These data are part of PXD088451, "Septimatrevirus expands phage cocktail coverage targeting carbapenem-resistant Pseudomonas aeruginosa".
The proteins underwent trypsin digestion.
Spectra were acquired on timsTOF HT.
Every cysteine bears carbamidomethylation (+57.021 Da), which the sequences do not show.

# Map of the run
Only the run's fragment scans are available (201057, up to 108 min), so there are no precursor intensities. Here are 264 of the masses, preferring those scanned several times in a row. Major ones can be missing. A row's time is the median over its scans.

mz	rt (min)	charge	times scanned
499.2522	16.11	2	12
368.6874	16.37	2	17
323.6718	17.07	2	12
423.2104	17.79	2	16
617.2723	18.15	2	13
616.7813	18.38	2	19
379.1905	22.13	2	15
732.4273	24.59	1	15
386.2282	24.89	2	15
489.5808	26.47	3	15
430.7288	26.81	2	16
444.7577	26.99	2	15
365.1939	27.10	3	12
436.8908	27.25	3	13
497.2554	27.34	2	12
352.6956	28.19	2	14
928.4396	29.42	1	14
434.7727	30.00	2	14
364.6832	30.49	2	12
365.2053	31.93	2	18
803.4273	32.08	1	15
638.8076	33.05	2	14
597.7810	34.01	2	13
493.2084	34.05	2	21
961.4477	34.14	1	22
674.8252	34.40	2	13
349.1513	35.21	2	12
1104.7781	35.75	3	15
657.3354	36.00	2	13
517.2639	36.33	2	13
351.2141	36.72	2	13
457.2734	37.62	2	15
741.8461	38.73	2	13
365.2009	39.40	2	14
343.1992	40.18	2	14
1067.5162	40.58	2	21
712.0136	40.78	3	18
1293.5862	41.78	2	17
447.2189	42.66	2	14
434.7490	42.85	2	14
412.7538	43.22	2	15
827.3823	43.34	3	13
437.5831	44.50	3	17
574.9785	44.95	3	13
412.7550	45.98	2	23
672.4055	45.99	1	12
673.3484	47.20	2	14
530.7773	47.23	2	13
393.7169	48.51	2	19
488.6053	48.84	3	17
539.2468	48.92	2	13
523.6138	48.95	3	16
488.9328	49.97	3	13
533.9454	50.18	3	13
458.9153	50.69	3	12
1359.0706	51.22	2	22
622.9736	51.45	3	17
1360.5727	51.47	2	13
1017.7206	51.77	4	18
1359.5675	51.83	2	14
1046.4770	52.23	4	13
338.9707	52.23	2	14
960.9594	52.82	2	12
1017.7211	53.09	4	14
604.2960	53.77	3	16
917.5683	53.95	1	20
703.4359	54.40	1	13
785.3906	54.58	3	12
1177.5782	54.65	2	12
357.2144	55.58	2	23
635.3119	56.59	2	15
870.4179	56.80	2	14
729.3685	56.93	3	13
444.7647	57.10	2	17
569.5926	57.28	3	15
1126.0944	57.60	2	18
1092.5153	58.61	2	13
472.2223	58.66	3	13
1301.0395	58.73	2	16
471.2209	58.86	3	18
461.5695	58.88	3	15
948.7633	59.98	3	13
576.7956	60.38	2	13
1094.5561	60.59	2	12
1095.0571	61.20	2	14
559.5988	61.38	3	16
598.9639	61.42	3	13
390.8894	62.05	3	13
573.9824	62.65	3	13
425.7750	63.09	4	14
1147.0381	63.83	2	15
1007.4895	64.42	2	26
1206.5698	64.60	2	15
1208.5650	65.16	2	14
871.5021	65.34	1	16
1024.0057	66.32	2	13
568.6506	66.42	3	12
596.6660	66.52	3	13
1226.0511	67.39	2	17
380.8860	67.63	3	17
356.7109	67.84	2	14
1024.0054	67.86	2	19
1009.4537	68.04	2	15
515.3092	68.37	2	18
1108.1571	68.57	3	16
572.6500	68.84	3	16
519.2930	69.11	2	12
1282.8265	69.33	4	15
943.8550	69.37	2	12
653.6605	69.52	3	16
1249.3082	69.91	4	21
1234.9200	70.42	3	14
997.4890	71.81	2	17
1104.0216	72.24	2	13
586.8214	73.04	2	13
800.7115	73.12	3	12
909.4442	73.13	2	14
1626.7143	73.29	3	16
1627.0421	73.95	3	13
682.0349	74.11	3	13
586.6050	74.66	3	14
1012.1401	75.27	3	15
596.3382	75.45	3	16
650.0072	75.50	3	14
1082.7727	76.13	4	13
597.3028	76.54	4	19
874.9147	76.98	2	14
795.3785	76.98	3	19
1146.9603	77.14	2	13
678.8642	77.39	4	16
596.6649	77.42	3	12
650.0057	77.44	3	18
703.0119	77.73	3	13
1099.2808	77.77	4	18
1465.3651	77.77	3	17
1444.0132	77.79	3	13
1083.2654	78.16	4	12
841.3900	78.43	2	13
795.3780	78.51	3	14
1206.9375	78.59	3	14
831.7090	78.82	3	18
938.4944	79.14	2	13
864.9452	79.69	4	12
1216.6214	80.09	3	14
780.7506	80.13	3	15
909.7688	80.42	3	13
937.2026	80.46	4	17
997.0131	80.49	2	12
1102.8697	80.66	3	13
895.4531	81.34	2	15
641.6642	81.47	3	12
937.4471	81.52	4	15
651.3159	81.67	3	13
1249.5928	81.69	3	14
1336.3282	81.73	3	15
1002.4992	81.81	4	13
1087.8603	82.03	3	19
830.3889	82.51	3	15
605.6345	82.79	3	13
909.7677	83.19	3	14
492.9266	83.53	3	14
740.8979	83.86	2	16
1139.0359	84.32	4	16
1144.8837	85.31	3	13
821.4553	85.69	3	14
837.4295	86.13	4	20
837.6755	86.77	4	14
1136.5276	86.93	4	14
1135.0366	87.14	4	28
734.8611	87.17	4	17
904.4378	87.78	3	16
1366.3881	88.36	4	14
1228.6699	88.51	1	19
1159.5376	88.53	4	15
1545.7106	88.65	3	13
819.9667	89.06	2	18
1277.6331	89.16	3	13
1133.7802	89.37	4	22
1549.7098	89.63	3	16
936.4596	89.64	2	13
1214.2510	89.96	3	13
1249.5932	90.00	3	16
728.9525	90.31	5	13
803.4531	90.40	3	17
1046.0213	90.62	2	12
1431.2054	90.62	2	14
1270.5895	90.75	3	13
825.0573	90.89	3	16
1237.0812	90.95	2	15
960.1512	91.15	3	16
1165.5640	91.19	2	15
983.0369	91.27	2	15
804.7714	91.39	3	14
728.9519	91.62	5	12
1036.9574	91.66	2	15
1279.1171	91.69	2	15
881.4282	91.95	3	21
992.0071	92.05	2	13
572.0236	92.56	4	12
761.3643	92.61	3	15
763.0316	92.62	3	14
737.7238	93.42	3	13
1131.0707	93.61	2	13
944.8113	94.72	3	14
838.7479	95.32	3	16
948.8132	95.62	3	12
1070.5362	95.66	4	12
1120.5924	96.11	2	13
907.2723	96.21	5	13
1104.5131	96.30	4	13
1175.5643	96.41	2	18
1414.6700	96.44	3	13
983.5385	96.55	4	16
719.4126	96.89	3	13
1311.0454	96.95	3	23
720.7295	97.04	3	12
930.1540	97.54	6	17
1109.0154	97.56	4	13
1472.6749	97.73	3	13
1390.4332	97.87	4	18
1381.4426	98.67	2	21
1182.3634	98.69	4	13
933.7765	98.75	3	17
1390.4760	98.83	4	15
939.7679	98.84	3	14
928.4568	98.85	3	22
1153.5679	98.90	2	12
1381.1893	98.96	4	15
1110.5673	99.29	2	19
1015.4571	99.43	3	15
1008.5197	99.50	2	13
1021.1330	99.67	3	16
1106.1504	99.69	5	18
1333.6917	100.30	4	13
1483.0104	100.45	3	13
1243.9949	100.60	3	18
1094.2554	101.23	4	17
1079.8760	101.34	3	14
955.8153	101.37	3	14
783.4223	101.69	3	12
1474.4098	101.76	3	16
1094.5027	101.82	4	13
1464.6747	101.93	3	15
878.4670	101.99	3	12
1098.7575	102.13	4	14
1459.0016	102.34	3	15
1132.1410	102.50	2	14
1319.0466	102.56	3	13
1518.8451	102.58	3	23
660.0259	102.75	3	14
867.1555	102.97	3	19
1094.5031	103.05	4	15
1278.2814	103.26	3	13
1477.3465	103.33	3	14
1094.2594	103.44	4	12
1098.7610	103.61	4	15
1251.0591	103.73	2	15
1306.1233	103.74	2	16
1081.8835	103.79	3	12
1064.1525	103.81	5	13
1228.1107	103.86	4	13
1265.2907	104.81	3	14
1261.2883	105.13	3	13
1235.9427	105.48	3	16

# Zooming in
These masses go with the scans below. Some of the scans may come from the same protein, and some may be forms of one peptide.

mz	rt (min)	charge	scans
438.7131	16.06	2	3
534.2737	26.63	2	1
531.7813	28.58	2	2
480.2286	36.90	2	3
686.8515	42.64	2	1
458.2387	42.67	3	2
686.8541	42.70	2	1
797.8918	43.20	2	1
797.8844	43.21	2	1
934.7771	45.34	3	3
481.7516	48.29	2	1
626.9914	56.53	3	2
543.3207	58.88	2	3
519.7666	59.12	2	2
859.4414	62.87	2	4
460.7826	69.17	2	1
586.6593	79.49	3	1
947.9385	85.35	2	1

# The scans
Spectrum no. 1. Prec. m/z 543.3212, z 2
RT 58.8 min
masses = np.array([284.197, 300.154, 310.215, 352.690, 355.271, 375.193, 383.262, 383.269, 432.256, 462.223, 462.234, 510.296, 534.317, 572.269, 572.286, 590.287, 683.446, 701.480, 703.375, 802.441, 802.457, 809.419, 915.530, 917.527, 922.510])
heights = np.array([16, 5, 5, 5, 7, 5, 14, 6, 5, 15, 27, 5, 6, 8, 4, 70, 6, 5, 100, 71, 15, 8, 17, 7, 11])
Fragment ions: 375.193 y3+ +EAR, 462.234 y4+ +S, 590.287 y5+ +Q, 703.375 y6+ +L, 802.441 y7+ +V, 915.530 y8+ +L, 284.197 b3+ +GLL, 383.262 b4+ +V, 572.286 y5-H2O+, 355.271 a4+, 534.317 precursor-H2O++
First choice: GLLVLQSEAR, probability 0.99

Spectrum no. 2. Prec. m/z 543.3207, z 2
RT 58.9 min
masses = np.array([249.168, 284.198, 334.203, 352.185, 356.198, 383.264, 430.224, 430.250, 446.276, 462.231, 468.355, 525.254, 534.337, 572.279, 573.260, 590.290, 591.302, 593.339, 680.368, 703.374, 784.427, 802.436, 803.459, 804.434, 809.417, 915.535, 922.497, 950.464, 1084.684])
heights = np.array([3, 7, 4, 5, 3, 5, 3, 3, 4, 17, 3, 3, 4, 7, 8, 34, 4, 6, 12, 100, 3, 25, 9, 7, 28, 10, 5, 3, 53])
The same precursor as scan 1 and at about the same time. Recurring here: that scan's b3+, b4+, y4+, y5+, y6+, y7+ and y8+.
Fragment ions: 462.231 y4+, 590.290 y5+ +Q, 703.374 y6+ +L, 352.185 y6++, 802.436 y7+ +V, 915.535 y8+ +L, 284.198 b3+ +GLL, 383.264 b4+ +V, 572.279 y5-H2O+, 573.260 y5-NH3+, 784.427 y7-H2O+
First choice: GLLVLQSEAR, probability 0.99

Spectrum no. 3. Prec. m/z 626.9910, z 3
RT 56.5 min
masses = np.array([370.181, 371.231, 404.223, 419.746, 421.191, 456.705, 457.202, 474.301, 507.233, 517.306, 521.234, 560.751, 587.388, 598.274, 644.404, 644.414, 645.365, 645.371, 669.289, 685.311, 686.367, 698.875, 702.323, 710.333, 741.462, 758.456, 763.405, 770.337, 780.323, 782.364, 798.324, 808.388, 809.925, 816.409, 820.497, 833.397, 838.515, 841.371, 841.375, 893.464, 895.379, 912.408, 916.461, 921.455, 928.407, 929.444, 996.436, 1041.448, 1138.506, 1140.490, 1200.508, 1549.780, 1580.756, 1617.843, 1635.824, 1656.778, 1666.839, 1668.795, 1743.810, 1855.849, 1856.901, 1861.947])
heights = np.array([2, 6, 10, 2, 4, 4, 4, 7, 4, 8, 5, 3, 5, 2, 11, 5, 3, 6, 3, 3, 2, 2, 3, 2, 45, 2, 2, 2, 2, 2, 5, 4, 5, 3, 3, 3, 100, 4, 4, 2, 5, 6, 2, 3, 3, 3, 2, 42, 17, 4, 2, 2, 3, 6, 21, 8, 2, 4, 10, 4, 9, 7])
Fragment ions: 474.301 y4+, 587.388 y5+ +I, 644.404 y6+ +G, 741.462 y7+ +P, 371.231 y7++, 838.515 y8+ +P, 1635.824 y15+, 710.333 b6+, 841.371 b7+ +M, 421.191 b7++, 912.408 b8+ +A, 456.705 b8++, 1041.448 b9+ +E, 521.234 b9++, 1138.506 b10+ +P, 820.497 y8-H2O+, 1617.843 y15-H2O+, 895.379 b8-NH3+, 560.751 b10-H2O++, 669.289 int. PMHTMA, 457.202 b8++ isotope
First choice: DKPMHTMAEPPGIVSLR, probability 0.99
Probable co-eluting peptide: SKAEAESLYQSKYEELQITAGR, 4+, precursor 626.07. Ions: 404.223 y4+, 517.306 y5+, 645.371 y6+, 758.456 y7+, 816.409 b8+, 1743.810 b15+, 1856.901 b16+

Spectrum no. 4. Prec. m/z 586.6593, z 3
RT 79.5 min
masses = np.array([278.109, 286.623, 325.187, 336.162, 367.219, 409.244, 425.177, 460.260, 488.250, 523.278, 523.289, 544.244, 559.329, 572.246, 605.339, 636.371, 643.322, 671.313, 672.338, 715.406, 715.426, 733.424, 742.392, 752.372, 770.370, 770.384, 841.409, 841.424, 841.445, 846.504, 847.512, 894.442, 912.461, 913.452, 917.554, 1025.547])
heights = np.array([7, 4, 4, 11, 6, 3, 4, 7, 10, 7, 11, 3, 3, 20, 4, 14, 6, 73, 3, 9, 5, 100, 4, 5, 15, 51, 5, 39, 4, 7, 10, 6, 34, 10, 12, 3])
Fragment ions: 409.244 y3+ +YVK, 523.289 y5+ +GG, 636.371 y6+ +L, 733.424 y7+ +P, 367.219 y7++, 846.504 y8+ +I, 917.554 y9+ +A, 425.177 b4+, 572.246 b5+ +F, 286.623 b5++, 671.313 b6+ +V, 336.162 b6++, 770.384 b7+ +V, 841.424 b8+ +A, 912.461 b9+ +A, 1025.547 b10+ +I, 752.372 b7-H2O+, 894.442 b9-H2O+, 643.322 a6+, 742.392 a7+, 325.187 int. PLGG, 488.250 int. PLGGY
First choice: HGTEFVVAAIPLGGYVK, probability 0.99

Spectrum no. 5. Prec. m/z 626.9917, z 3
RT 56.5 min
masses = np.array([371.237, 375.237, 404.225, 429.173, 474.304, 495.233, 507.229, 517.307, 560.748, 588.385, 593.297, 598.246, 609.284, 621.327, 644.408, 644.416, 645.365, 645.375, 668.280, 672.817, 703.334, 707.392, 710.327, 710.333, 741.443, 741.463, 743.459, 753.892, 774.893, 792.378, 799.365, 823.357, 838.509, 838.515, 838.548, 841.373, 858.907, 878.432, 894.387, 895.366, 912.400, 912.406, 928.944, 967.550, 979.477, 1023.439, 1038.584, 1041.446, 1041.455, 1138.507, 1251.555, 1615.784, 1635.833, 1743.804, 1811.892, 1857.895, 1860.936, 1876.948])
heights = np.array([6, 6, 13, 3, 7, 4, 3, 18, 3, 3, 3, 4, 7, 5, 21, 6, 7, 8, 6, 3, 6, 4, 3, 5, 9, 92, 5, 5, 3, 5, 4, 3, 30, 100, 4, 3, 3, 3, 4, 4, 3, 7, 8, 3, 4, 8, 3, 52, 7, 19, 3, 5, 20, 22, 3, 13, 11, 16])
The same precursor as scan 3 and at about the same time. Shared peaks include that scan's b9+, b10+, y4+, y6+, y7+, y7++, y8+ and y15+.
Fragment ions: 375.237 y3+ +SLR, 474.304 y4+ +V, 644.408 y6+ +GI, 741.463 y7+ +P, 371.237 y7++, 838.515 y8+ +P, 967.550 y9+ +E, 1038.584 y10+ +A, 1635.833 y15+, 609.284 b5+, 710.327 b6+ +T, 841.373 b7+ +M, 912.406 b8+ +A, 1041.446 b9+ +E, 1138.507 b10+ +P, 703.334 b13++ +PGI, 823.357 b7-H2O+, 894.387 b8-H2O+, 895.366 b8-NH3+, 1023.439 b9-H2O+, 560.748 b10-H2O++, 621.327 precursor-NH3+++, 598.246 int. PMHTM
First choice: DKPMHTMAEPPGIVSLR, probability 0.99
Probable co-eluting peptide: SKAEAESLYQSKYEELQITAGR, 4+, precursor 626.07. Ions: 404.225 y4+, 517.307 y5+, 645.365 y6+, 979.477 b9+, 1743.804 b15+

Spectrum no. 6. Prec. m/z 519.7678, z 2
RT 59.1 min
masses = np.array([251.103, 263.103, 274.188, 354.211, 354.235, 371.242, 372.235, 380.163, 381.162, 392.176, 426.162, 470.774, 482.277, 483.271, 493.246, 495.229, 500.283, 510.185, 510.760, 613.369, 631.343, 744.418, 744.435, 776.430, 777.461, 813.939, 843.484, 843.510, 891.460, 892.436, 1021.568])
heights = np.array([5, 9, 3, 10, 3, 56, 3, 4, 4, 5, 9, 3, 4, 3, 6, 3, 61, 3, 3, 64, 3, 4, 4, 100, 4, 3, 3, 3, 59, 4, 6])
Fragment ions: 274.188 y2+ +VR, 371.242 y3+ +P, 500.283 y4+ +E, 613.369 y5+ +L, 776.430 y6+ +Y, 891.460 y7+ +D, 263.103 b2+ +FD, 426.162 b3+ +Y, 354.211 y3-NH3+, 482.277 y4-H2O+, 510.760 precursor-H2O++
First choice: FDYLEPVR, probability 0.99

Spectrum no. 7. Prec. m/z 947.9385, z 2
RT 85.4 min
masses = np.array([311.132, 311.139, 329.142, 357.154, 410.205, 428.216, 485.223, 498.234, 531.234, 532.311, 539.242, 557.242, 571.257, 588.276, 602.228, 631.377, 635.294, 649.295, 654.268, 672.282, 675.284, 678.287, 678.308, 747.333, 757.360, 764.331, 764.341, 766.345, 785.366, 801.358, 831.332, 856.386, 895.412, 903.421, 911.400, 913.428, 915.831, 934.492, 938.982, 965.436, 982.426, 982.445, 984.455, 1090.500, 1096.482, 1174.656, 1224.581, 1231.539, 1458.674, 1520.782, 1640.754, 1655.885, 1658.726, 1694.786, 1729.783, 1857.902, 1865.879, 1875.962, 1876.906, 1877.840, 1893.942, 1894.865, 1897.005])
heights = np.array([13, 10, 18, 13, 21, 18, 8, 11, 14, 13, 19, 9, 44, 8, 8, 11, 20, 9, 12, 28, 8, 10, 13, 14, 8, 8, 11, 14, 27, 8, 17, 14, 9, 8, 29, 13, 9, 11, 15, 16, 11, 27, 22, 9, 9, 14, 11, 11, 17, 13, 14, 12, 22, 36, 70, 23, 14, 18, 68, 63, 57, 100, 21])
Fragment ions: 498.234 y4+, 635.294 y5+ +H, 764.341 y6+ +E, 911.400 y7+ +F, 982.445 y8+ +A, 1694.786 y14+, 329.142 b3+ +EAQ, 428.216 b4+ +V, 672.282 b6+ +ED, 785.366 b7+ +L, 913.428 b8+ +Q, 984.455 b9+ +A, 1658.726 b14+, 1729.783 b15+ +A, 311.132 b3-H2O+, 410.205 b4-H2O+, 539.242 b5-H2O+, 654.268 b6-H2O+, 895.412 b8-H2O+, 1640.754 b14-H2O+, 856.386 b15-H2O++, 1894.865 precursor+
First choice: EAQVEDLQAFEHFNAF, probability 0.99

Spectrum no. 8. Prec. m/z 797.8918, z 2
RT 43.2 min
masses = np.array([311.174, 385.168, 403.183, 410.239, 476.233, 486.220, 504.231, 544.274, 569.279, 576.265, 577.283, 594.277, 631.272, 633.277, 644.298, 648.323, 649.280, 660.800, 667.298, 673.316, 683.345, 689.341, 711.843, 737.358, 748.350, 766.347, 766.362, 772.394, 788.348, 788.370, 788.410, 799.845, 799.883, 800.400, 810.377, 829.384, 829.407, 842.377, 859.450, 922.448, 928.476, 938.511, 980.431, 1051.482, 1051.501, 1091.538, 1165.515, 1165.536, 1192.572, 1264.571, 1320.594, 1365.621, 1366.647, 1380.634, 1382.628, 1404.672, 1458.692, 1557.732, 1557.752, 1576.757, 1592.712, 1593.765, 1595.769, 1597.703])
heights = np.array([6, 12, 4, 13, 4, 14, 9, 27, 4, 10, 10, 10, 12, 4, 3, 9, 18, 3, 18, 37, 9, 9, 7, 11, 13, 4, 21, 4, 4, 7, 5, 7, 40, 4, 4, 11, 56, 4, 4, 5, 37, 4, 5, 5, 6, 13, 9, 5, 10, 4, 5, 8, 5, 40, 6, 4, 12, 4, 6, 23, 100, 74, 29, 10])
Fragment ions: 544.274 y5+, 673.316 y6+ +E, 829.407 y8+ +GV, 928.476 y9+ +V, 1091.538 y10+ +Y, 711.843 y13++ +TET, 403.183 b4+, 504.231 b5+ +T, 667.298 b6+ +Y, 766.362 b7+ +V, 922.448 b9+ +GV, 1051.501 b10+ +E, 1404.672 y13-H2O+, 385.168 b4-H2O+, 486.220 b5-H2O+, 649.280 b6-H2O+, 748.350 b7-H2O+, 476.233 a5+
First choice: TATETYVGVEPDANK, probability 0.99

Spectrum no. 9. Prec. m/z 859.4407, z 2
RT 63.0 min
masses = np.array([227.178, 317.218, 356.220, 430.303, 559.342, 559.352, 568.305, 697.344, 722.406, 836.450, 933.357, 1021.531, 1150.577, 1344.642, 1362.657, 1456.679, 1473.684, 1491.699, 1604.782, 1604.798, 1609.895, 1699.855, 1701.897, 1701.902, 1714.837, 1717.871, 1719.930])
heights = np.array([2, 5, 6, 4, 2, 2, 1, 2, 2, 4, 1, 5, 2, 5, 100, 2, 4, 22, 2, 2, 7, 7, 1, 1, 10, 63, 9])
Fragment ions: 317.218 y3+ +GIK, 430.303 y4+ +I, 559.342 y5+ +E, 722.406 y6+ +Y, 836.450 y7+ +N, 1021.531 y9+ +GQ, 1150.577 y10+ +E, 1362.657 y12+ +PD, 1491.699 y13+ +E, 1604.782 y14+ +L, 227.178 b2+ +LL, 356.220 b3+ +E, 568.305 b5+ +PD, 697.344 b6+ +E, 1344.642 y12-H2O+, 1473.684 y13-H2O+, 1717.871 precursor+
First choice: LLEPDEGQNYEIGIK, probability 0.99

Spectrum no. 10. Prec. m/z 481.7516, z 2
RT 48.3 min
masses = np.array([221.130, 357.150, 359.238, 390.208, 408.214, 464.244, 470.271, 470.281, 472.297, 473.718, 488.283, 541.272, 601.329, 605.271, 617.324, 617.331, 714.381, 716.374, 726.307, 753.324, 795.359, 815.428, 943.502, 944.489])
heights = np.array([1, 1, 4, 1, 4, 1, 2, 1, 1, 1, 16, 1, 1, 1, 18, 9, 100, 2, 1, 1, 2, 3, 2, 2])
Fragment ions: 359.238 y3+ +ALR, 488.283 y4+ +E, 617.324 y5+ +E, 714.381 y6+ +P, 815.428 y7+ +T, 408.214 y7++, 470.271 y4-H2O+, 221.130 a2+
First choice: FTPEEALR, probability 0.99

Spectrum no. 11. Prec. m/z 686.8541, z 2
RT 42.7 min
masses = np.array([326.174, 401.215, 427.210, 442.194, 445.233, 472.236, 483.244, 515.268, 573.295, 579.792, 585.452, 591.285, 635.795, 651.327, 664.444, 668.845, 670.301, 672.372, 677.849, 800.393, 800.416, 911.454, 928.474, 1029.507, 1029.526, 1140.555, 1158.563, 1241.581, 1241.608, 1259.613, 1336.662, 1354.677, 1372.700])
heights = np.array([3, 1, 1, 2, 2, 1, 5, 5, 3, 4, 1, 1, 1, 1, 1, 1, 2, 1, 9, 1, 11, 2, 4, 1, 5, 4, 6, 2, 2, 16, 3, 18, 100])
Fragment ions: 483.244 y4+, 800.416 y7+ +LGF, 928.474 y8+ +Q, 1029.526 y9+ +T, 515.268 y9++, 1158.563 y10+ +E, 579.792 y10++, 1259.613 y11+ +T, 445.233 b4+, 573.295 b5+ +Q, 670.301 y6-NH3+, 911.454 y8-NH3+, 1140.555 y10-H2O+, 1241.608 y11-H2O+, 326.174 b3-H2O+, 591.285 b11-NH3++, 677.849 precursor-H2O++, 1372.700 precursor+
First choice: ITETQLGFNHGR, probability 0.99

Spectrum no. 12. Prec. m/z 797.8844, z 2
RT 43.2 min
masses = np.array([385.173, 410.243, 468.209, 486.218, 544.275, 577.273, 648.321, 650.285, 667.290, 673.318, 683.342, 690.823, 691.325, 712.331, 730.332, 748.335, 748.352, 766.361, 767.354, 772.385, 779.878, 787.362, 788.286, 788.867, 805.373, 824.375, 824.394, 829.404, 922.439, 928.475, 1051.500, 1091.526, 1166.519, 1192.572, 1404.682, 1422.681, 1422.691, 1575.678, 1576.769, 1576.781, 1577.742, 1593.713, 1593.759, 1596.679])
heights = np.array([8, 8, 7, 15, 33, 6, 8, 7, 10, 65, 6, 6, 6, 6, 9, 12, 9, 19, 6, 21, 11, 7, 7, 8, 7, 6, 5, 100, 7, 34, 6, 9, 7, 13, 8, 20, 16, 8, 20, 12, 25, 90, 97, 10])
The same precursor as scan 8 and at about the same time. The peaks in common include scan 8's b7+, b9+, b10+, y5+, y6+, y8+, y9+ and y10+.
Fragment ions: 544.275 y5+, 673.318 y6+ +E, 772.385 y7+ +V, 829.404 y8+ +G, 928.475 y9+ +V, 1091.526 y10+ +Y, 1192.572 y11+ +T, 1422.681 y13+ +TE, 667.290 b6+, 766.361 b7+ +V, 922.439 b9+ +GV, 1051.500 b10+ +E, 1404.682 y13-H2O+, 385.173 b4-H2O+, 486.218 b5-H2O+, 748.352 b7-H2O+, 805.373 b8-H2O+, 788.867 precursor-H2O++
First choice: TATETYVGVEPDANK, probability 0.99

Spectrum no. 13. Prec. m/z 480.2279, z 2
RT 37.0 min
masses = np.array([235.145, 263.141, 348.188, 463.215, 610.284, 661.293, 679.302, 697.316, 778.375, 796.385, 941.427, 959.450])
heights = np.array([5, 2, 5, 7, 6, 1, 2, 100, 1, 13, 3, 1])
Fragment ions: 348.188 y4+, 463.215 y5+ +D, 610.284 y6+ +F, 697.316 y7+ +S, 796.385 y8+ +V, 263.141 b2+ +YV, 679.302 y7-H2O+, 778.375 y8-H2O+, 235.145 a2+, 959.450 precursor+
First choice: YVSFDGSGK, probability 0.99

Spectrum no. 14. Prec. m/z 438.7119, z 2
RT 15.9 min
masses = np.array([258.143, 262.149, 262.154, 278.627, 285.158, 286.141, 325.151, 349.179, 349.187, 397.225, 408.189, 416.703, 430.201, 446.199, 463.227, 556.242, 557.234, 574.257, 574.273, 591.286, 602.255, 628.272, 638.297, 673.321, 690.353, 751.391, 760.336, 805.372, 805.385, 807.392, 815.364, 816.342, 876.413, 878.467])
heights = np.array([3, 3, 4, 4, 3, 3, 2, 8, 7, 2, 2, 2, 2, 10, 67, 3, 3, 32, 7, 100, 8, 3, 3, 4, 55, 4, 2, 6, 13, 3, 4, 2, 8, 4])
Fragment ions: 262.149 y2+ +SR, 349.187 y3+ +S, 463.227 y4+ +N, 591.286 y5+ +Q, 690.353 y6+ +V, 805.385 y7+ +D, 286.141 b3+ +ADV, 446.199 y4-NH3+, 574.257 y5-NH3+, 673.321 y6-NH3+, 258.143 a3+, 430.201 precursor-NH3++, 876.413 precursor+
First choice: ADVQNSSR, probability 0.99

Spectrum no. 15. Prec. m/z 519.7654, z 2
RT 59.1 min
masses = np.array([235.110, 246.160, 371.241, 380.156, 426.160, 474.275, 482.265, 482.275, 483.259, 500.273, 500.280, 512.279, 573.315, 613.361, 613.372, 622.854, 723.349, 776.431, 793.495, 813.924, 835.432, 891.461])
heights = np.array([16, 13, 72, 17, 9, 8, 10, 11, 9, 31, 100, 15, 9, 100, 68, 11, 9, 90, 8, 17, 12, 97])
Same precursor as scan 6 and at about the same time. Recurring here: scan 6's b3+, y3+, y4+, y5+, y6+ and y7+.
Fragment ions: 371.241 y3+ +PVR, 500.280 y4+ +E, 613.361 y5+ +L, 776.431 y6+ +Y, 891.461 y7+ +D, 426.160 b3+ +FDY, 482.275 y4-H2O+, 483.259 y4-NH3+, 235.110 a2+
First choice: FDYLEPVR, probability 0.99

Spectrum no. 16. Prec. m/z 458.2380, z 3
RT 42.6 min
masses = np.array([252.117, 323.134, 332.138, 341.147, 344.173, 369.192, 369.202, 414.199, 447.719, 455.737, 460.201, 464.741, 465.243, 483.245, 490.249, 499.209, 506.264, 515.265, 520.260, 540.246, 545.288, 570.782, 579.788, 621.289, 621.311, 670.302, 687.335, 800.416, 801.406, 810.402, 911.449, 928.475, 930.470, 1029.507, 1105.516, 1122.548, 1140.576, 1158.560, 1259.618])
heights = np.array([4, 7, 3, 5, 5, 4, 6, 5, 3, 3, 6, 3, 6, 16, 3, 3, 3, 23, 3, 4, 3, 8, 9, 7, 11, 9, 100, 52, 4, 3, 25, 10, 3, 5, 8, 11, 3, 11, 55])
Same neutral mass as scan 11, at another charge and at about the same time. Shared peaks include scan 11's y4+, y7+, y8+, y9++, y10+, y10++ and y11+.
Fragment ions: 369.202 y3+ +HGR, 483.245 y4+ +N, 687.335 y6+ +GF, 344.173 y6++, 800.416 y7+ +L, 928.475 y8+ +Q, 464.741 y8++, 515.265 y9++ +T, 1158.560 y10+ +E, 579.788 y10++, 1259.618 y11+ +T, 670.302 y6-NH3+, 911.449 y8-NH3+, 506.264 y9-H2O++, 570.782 y10-H2O++, 621.311 y11-H2O++, 460.201 int. TETQ
First choice: ITETQLGFNHGR, probability 0.99

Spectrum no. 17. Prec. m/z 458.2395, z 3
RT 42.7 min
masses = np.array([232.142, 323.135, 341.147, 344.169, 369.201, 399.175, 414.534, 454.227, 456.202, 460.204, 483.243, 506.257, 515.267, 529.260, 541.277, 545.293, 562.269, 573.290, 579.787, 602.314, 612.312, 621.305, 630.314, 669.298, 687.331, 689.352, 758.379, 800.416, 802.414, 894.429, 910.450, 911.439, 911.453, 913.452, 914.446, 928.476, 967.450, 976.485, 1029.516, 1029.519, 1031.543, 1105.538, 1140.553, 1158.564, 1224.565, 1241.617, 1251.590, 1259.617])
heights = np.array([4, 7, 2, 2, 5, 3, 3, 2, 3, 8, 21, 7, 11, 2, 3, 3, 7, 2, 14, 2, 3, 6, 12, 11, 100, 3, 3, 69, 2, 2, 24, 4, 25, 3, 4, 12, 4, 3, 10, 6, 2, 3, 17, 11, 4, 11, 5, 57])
The same neutral mass as scan 11, in a different charge state and at about the same time. The peaks in common include that scan's y4+, y7+, y8+, y9+, y9++, y10+, y10++ and y11+.
Fragment ions: 232.142 y2+ +GR, 369.201 y3+ +H, 483.243 y4+ +N, 630.314 y5+ +F, 687.331 y6+ +G, 344.169 y6++, 800.416 y7+ +L, 928.476 y8+ +Q, 1029.519 y9+ +T, 515.267 y9++, 1158.564 y10+ +E, 579.787 y10++, 1259.617 y11+ +T, 573.290 b5+, 911.453 y8-NH3+, 506.257 y9-H2O++, 1140.553 y10-H2O+, 1241.617 y11-H2O+, 621.305 y11-H2O++, 545.293 a5+, 399.175 int. FNH, 456.202 int. GFNH, 460.204 int. TETQ
First choice: ITETQLGFNHGR, probability 0.99

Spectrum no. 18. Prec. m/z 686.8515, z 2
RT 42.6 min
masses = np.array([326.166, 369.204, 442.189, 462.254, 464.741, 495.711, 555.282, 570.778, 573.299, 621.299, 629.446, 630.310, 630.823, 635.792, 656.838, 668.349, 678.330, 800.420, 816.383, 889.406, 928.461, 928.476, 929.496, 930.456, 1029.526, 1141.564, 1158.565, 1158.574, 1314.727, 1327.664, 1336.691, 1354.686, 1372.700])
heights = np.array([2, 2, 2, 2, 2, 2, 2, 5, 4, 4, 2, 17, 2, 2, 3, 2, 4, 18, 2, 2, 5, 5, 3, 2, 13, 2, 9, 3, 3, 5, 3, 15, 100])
Same neutral mass as scan 16, in a different charge state and at about the same time. The peaks in common include scan 16's y3+, y7+, y8+, y8++ and y10+.
Fragment ions: 369.204 y3+ +HGR, 630.310 y5+ +FN, 800.420 y7+ +LG, 928.476 y8+ +Q, 464.741 y8++, 1029.526 y9+ +T, 1158.565 y10+ +E, 1141.564 b10+, 570.778 y10-H2O++, 621.299 y11-H2O++, 326.166 b3-H2O+, 555.282 b5-H2O+, 1372.700 precursor+
First choice: ITETQLGFNHGR, probability 0.99

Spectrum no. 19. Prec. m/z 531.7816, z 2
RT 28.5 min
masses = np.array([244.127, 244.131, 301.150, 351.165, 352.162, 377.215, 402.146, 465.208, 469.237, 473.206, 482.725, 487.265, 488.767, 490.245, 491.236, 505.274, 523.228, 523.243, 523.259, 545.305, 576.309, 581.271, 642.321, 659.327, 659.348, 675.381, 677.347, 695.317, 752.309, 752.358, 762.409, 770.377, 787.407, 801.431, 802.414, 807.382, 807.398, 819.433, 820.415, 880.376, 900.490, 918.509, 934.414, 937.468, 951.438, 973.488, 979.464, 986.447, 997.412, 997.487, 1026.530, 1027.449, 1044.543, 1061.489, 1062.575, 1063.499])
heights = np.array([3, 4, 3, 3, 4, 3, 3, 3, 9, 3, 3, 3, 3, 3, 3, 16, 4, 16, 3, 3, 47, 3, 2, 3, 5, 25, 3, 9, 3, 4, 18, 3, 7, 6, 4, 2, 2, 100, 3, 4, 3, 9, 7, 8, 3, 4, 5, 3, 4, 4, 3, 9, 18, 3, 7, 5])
Fragment ions: 377.215 y3+ +TTR, 505.274 y4+ +Q, 576.309 y5+ +A, 675.381 y6+ +V, 762.409 y7+ +S, 819.433 y8+ +G, 918.509 y9+ +V, 244.131 b3+ +SGV, 301.150 b4+ +G, 787.407 b9+, 487.265 y4-H2O+, 801.431 y8-H2O+, 802.414 y8-NH3+, 900.490 y9-H2O+, 469.237 b6-H2O+, 770.377 b9-NH3+, 523.259 precursor-NH3++
First choice: SGVGSVAQTTR, probability 0.99

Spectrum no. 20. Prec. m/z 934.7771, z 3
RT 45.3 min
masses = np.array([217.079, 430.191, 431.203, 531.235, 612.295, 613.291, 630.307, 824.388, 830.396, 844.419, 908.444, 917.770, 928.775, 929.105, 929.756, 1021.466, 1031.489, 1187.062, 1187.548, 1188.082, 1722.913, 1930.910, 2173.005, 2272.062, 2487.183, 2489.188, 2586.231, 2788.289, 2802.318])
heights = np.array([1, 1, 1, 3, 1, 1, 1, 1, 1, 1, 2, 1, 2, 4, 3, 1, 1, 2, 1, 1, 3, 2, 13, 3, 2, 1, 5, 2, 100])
Fragment ions: 844.419 y16++, 908.444 y18++ +GA, 1930.910 y19+ +D, 2173.005 y21+ +NQ, 2272.062 y22+ +V, 1187.062 y23++ +T, 2487.183 y24+ +N, 2586.231 y25+ +V, 217.079 b2+ +SE, 430.191 b4+ +VN, 531.235 b5+ +T, 630.307 b6+ +V, 1021.466 y20-NH3++, 612.295 b6-H2O+, 613.291 b6-NH3+, 928.775 precursor-H2O+++, 929.105 precursor-NH3+++, 2802.318 precursor+
First choice: SEVNTVNQDGALNAGHSTSGVNYQPSR, probability 0.90

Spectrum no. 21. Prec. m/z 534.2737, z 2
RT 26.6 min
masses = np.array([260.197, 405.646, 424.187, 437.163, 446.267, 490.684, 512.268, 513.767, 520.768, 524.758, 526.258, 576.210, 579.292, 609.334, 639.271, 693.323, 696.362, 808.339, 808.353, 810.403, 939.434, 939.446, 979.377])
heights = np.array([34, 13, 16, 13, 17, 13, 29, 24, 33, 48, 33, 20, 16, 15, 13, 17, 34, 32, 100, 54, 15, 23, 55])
Fragment ions: 260.197 y2+ +IK, 446.267 y4+ +AD, 609.334 y5+ +Y, 696.362 y6+ +S, 810.403 y7+ +N, 939.446 y8+ +E, 693.323 b6+, 808.353 b7+ +D
First choice: KENSYADIK, probability 0.99

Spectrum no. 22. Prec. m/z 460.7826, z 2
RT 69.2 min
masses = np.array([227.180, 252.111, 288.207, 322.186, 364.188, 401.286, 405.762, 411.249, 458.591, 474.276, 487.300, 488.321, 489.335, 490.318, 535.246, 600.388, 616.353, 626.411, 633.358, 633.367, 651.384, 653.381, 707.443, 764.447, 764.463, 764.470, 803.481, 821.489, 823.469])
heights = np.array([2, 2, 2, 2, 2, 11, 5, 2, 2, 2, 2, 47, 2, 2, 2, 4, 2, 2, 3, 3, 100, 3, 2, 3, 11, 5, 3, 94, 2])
Fragment ions: 288.207 y2+ +LR, 401.286 y3+ +I, 488.321 y4+ +S, 651.384 y5+ +Y, 764.470 y6+ +I, 821.489 y7+ +G, 411.249 y7++, 633.358 b6+, 633.367 y5-H2O+, 803.481 y7-H2O+, 364.188 int. IYS
First choice: VGIYSILR, probability 0.99

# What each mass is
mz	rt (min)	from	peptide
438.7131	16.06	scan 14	ADVQNSSR
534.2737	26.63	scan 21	KENSYADIK
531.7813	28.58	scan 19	SGVGSVAQTTR
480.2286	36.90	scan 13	YVSFDGSGK
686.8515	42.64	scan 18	ITETQLGFNHGR
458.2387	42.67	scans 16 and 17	ITETQLGFNHGR
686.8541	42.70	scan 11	ITETQLGFNHGR
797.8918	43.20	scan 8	TATETYVGVEPDANK
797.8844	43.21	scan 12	TATETYVGVEPDANK
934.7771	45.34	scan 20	SEVNTVNQDGALNAGHSTSGVNYQPSR
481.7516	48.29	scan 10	FTPEEALR
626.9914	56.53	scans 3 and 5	DKPMHTMAEPPGIVSLR
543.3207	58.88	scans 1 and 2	GLLVLQSEAR
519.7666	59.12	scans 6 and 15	FDYLEPVR
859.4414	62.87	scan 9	LLEPDEGQNYEIGIK
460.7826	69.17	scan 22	VGIYSILR
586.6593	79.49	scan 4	HGTEFVVAAIPLGGYVK
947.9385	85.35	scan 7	EAQVEDLQAFEHFNAF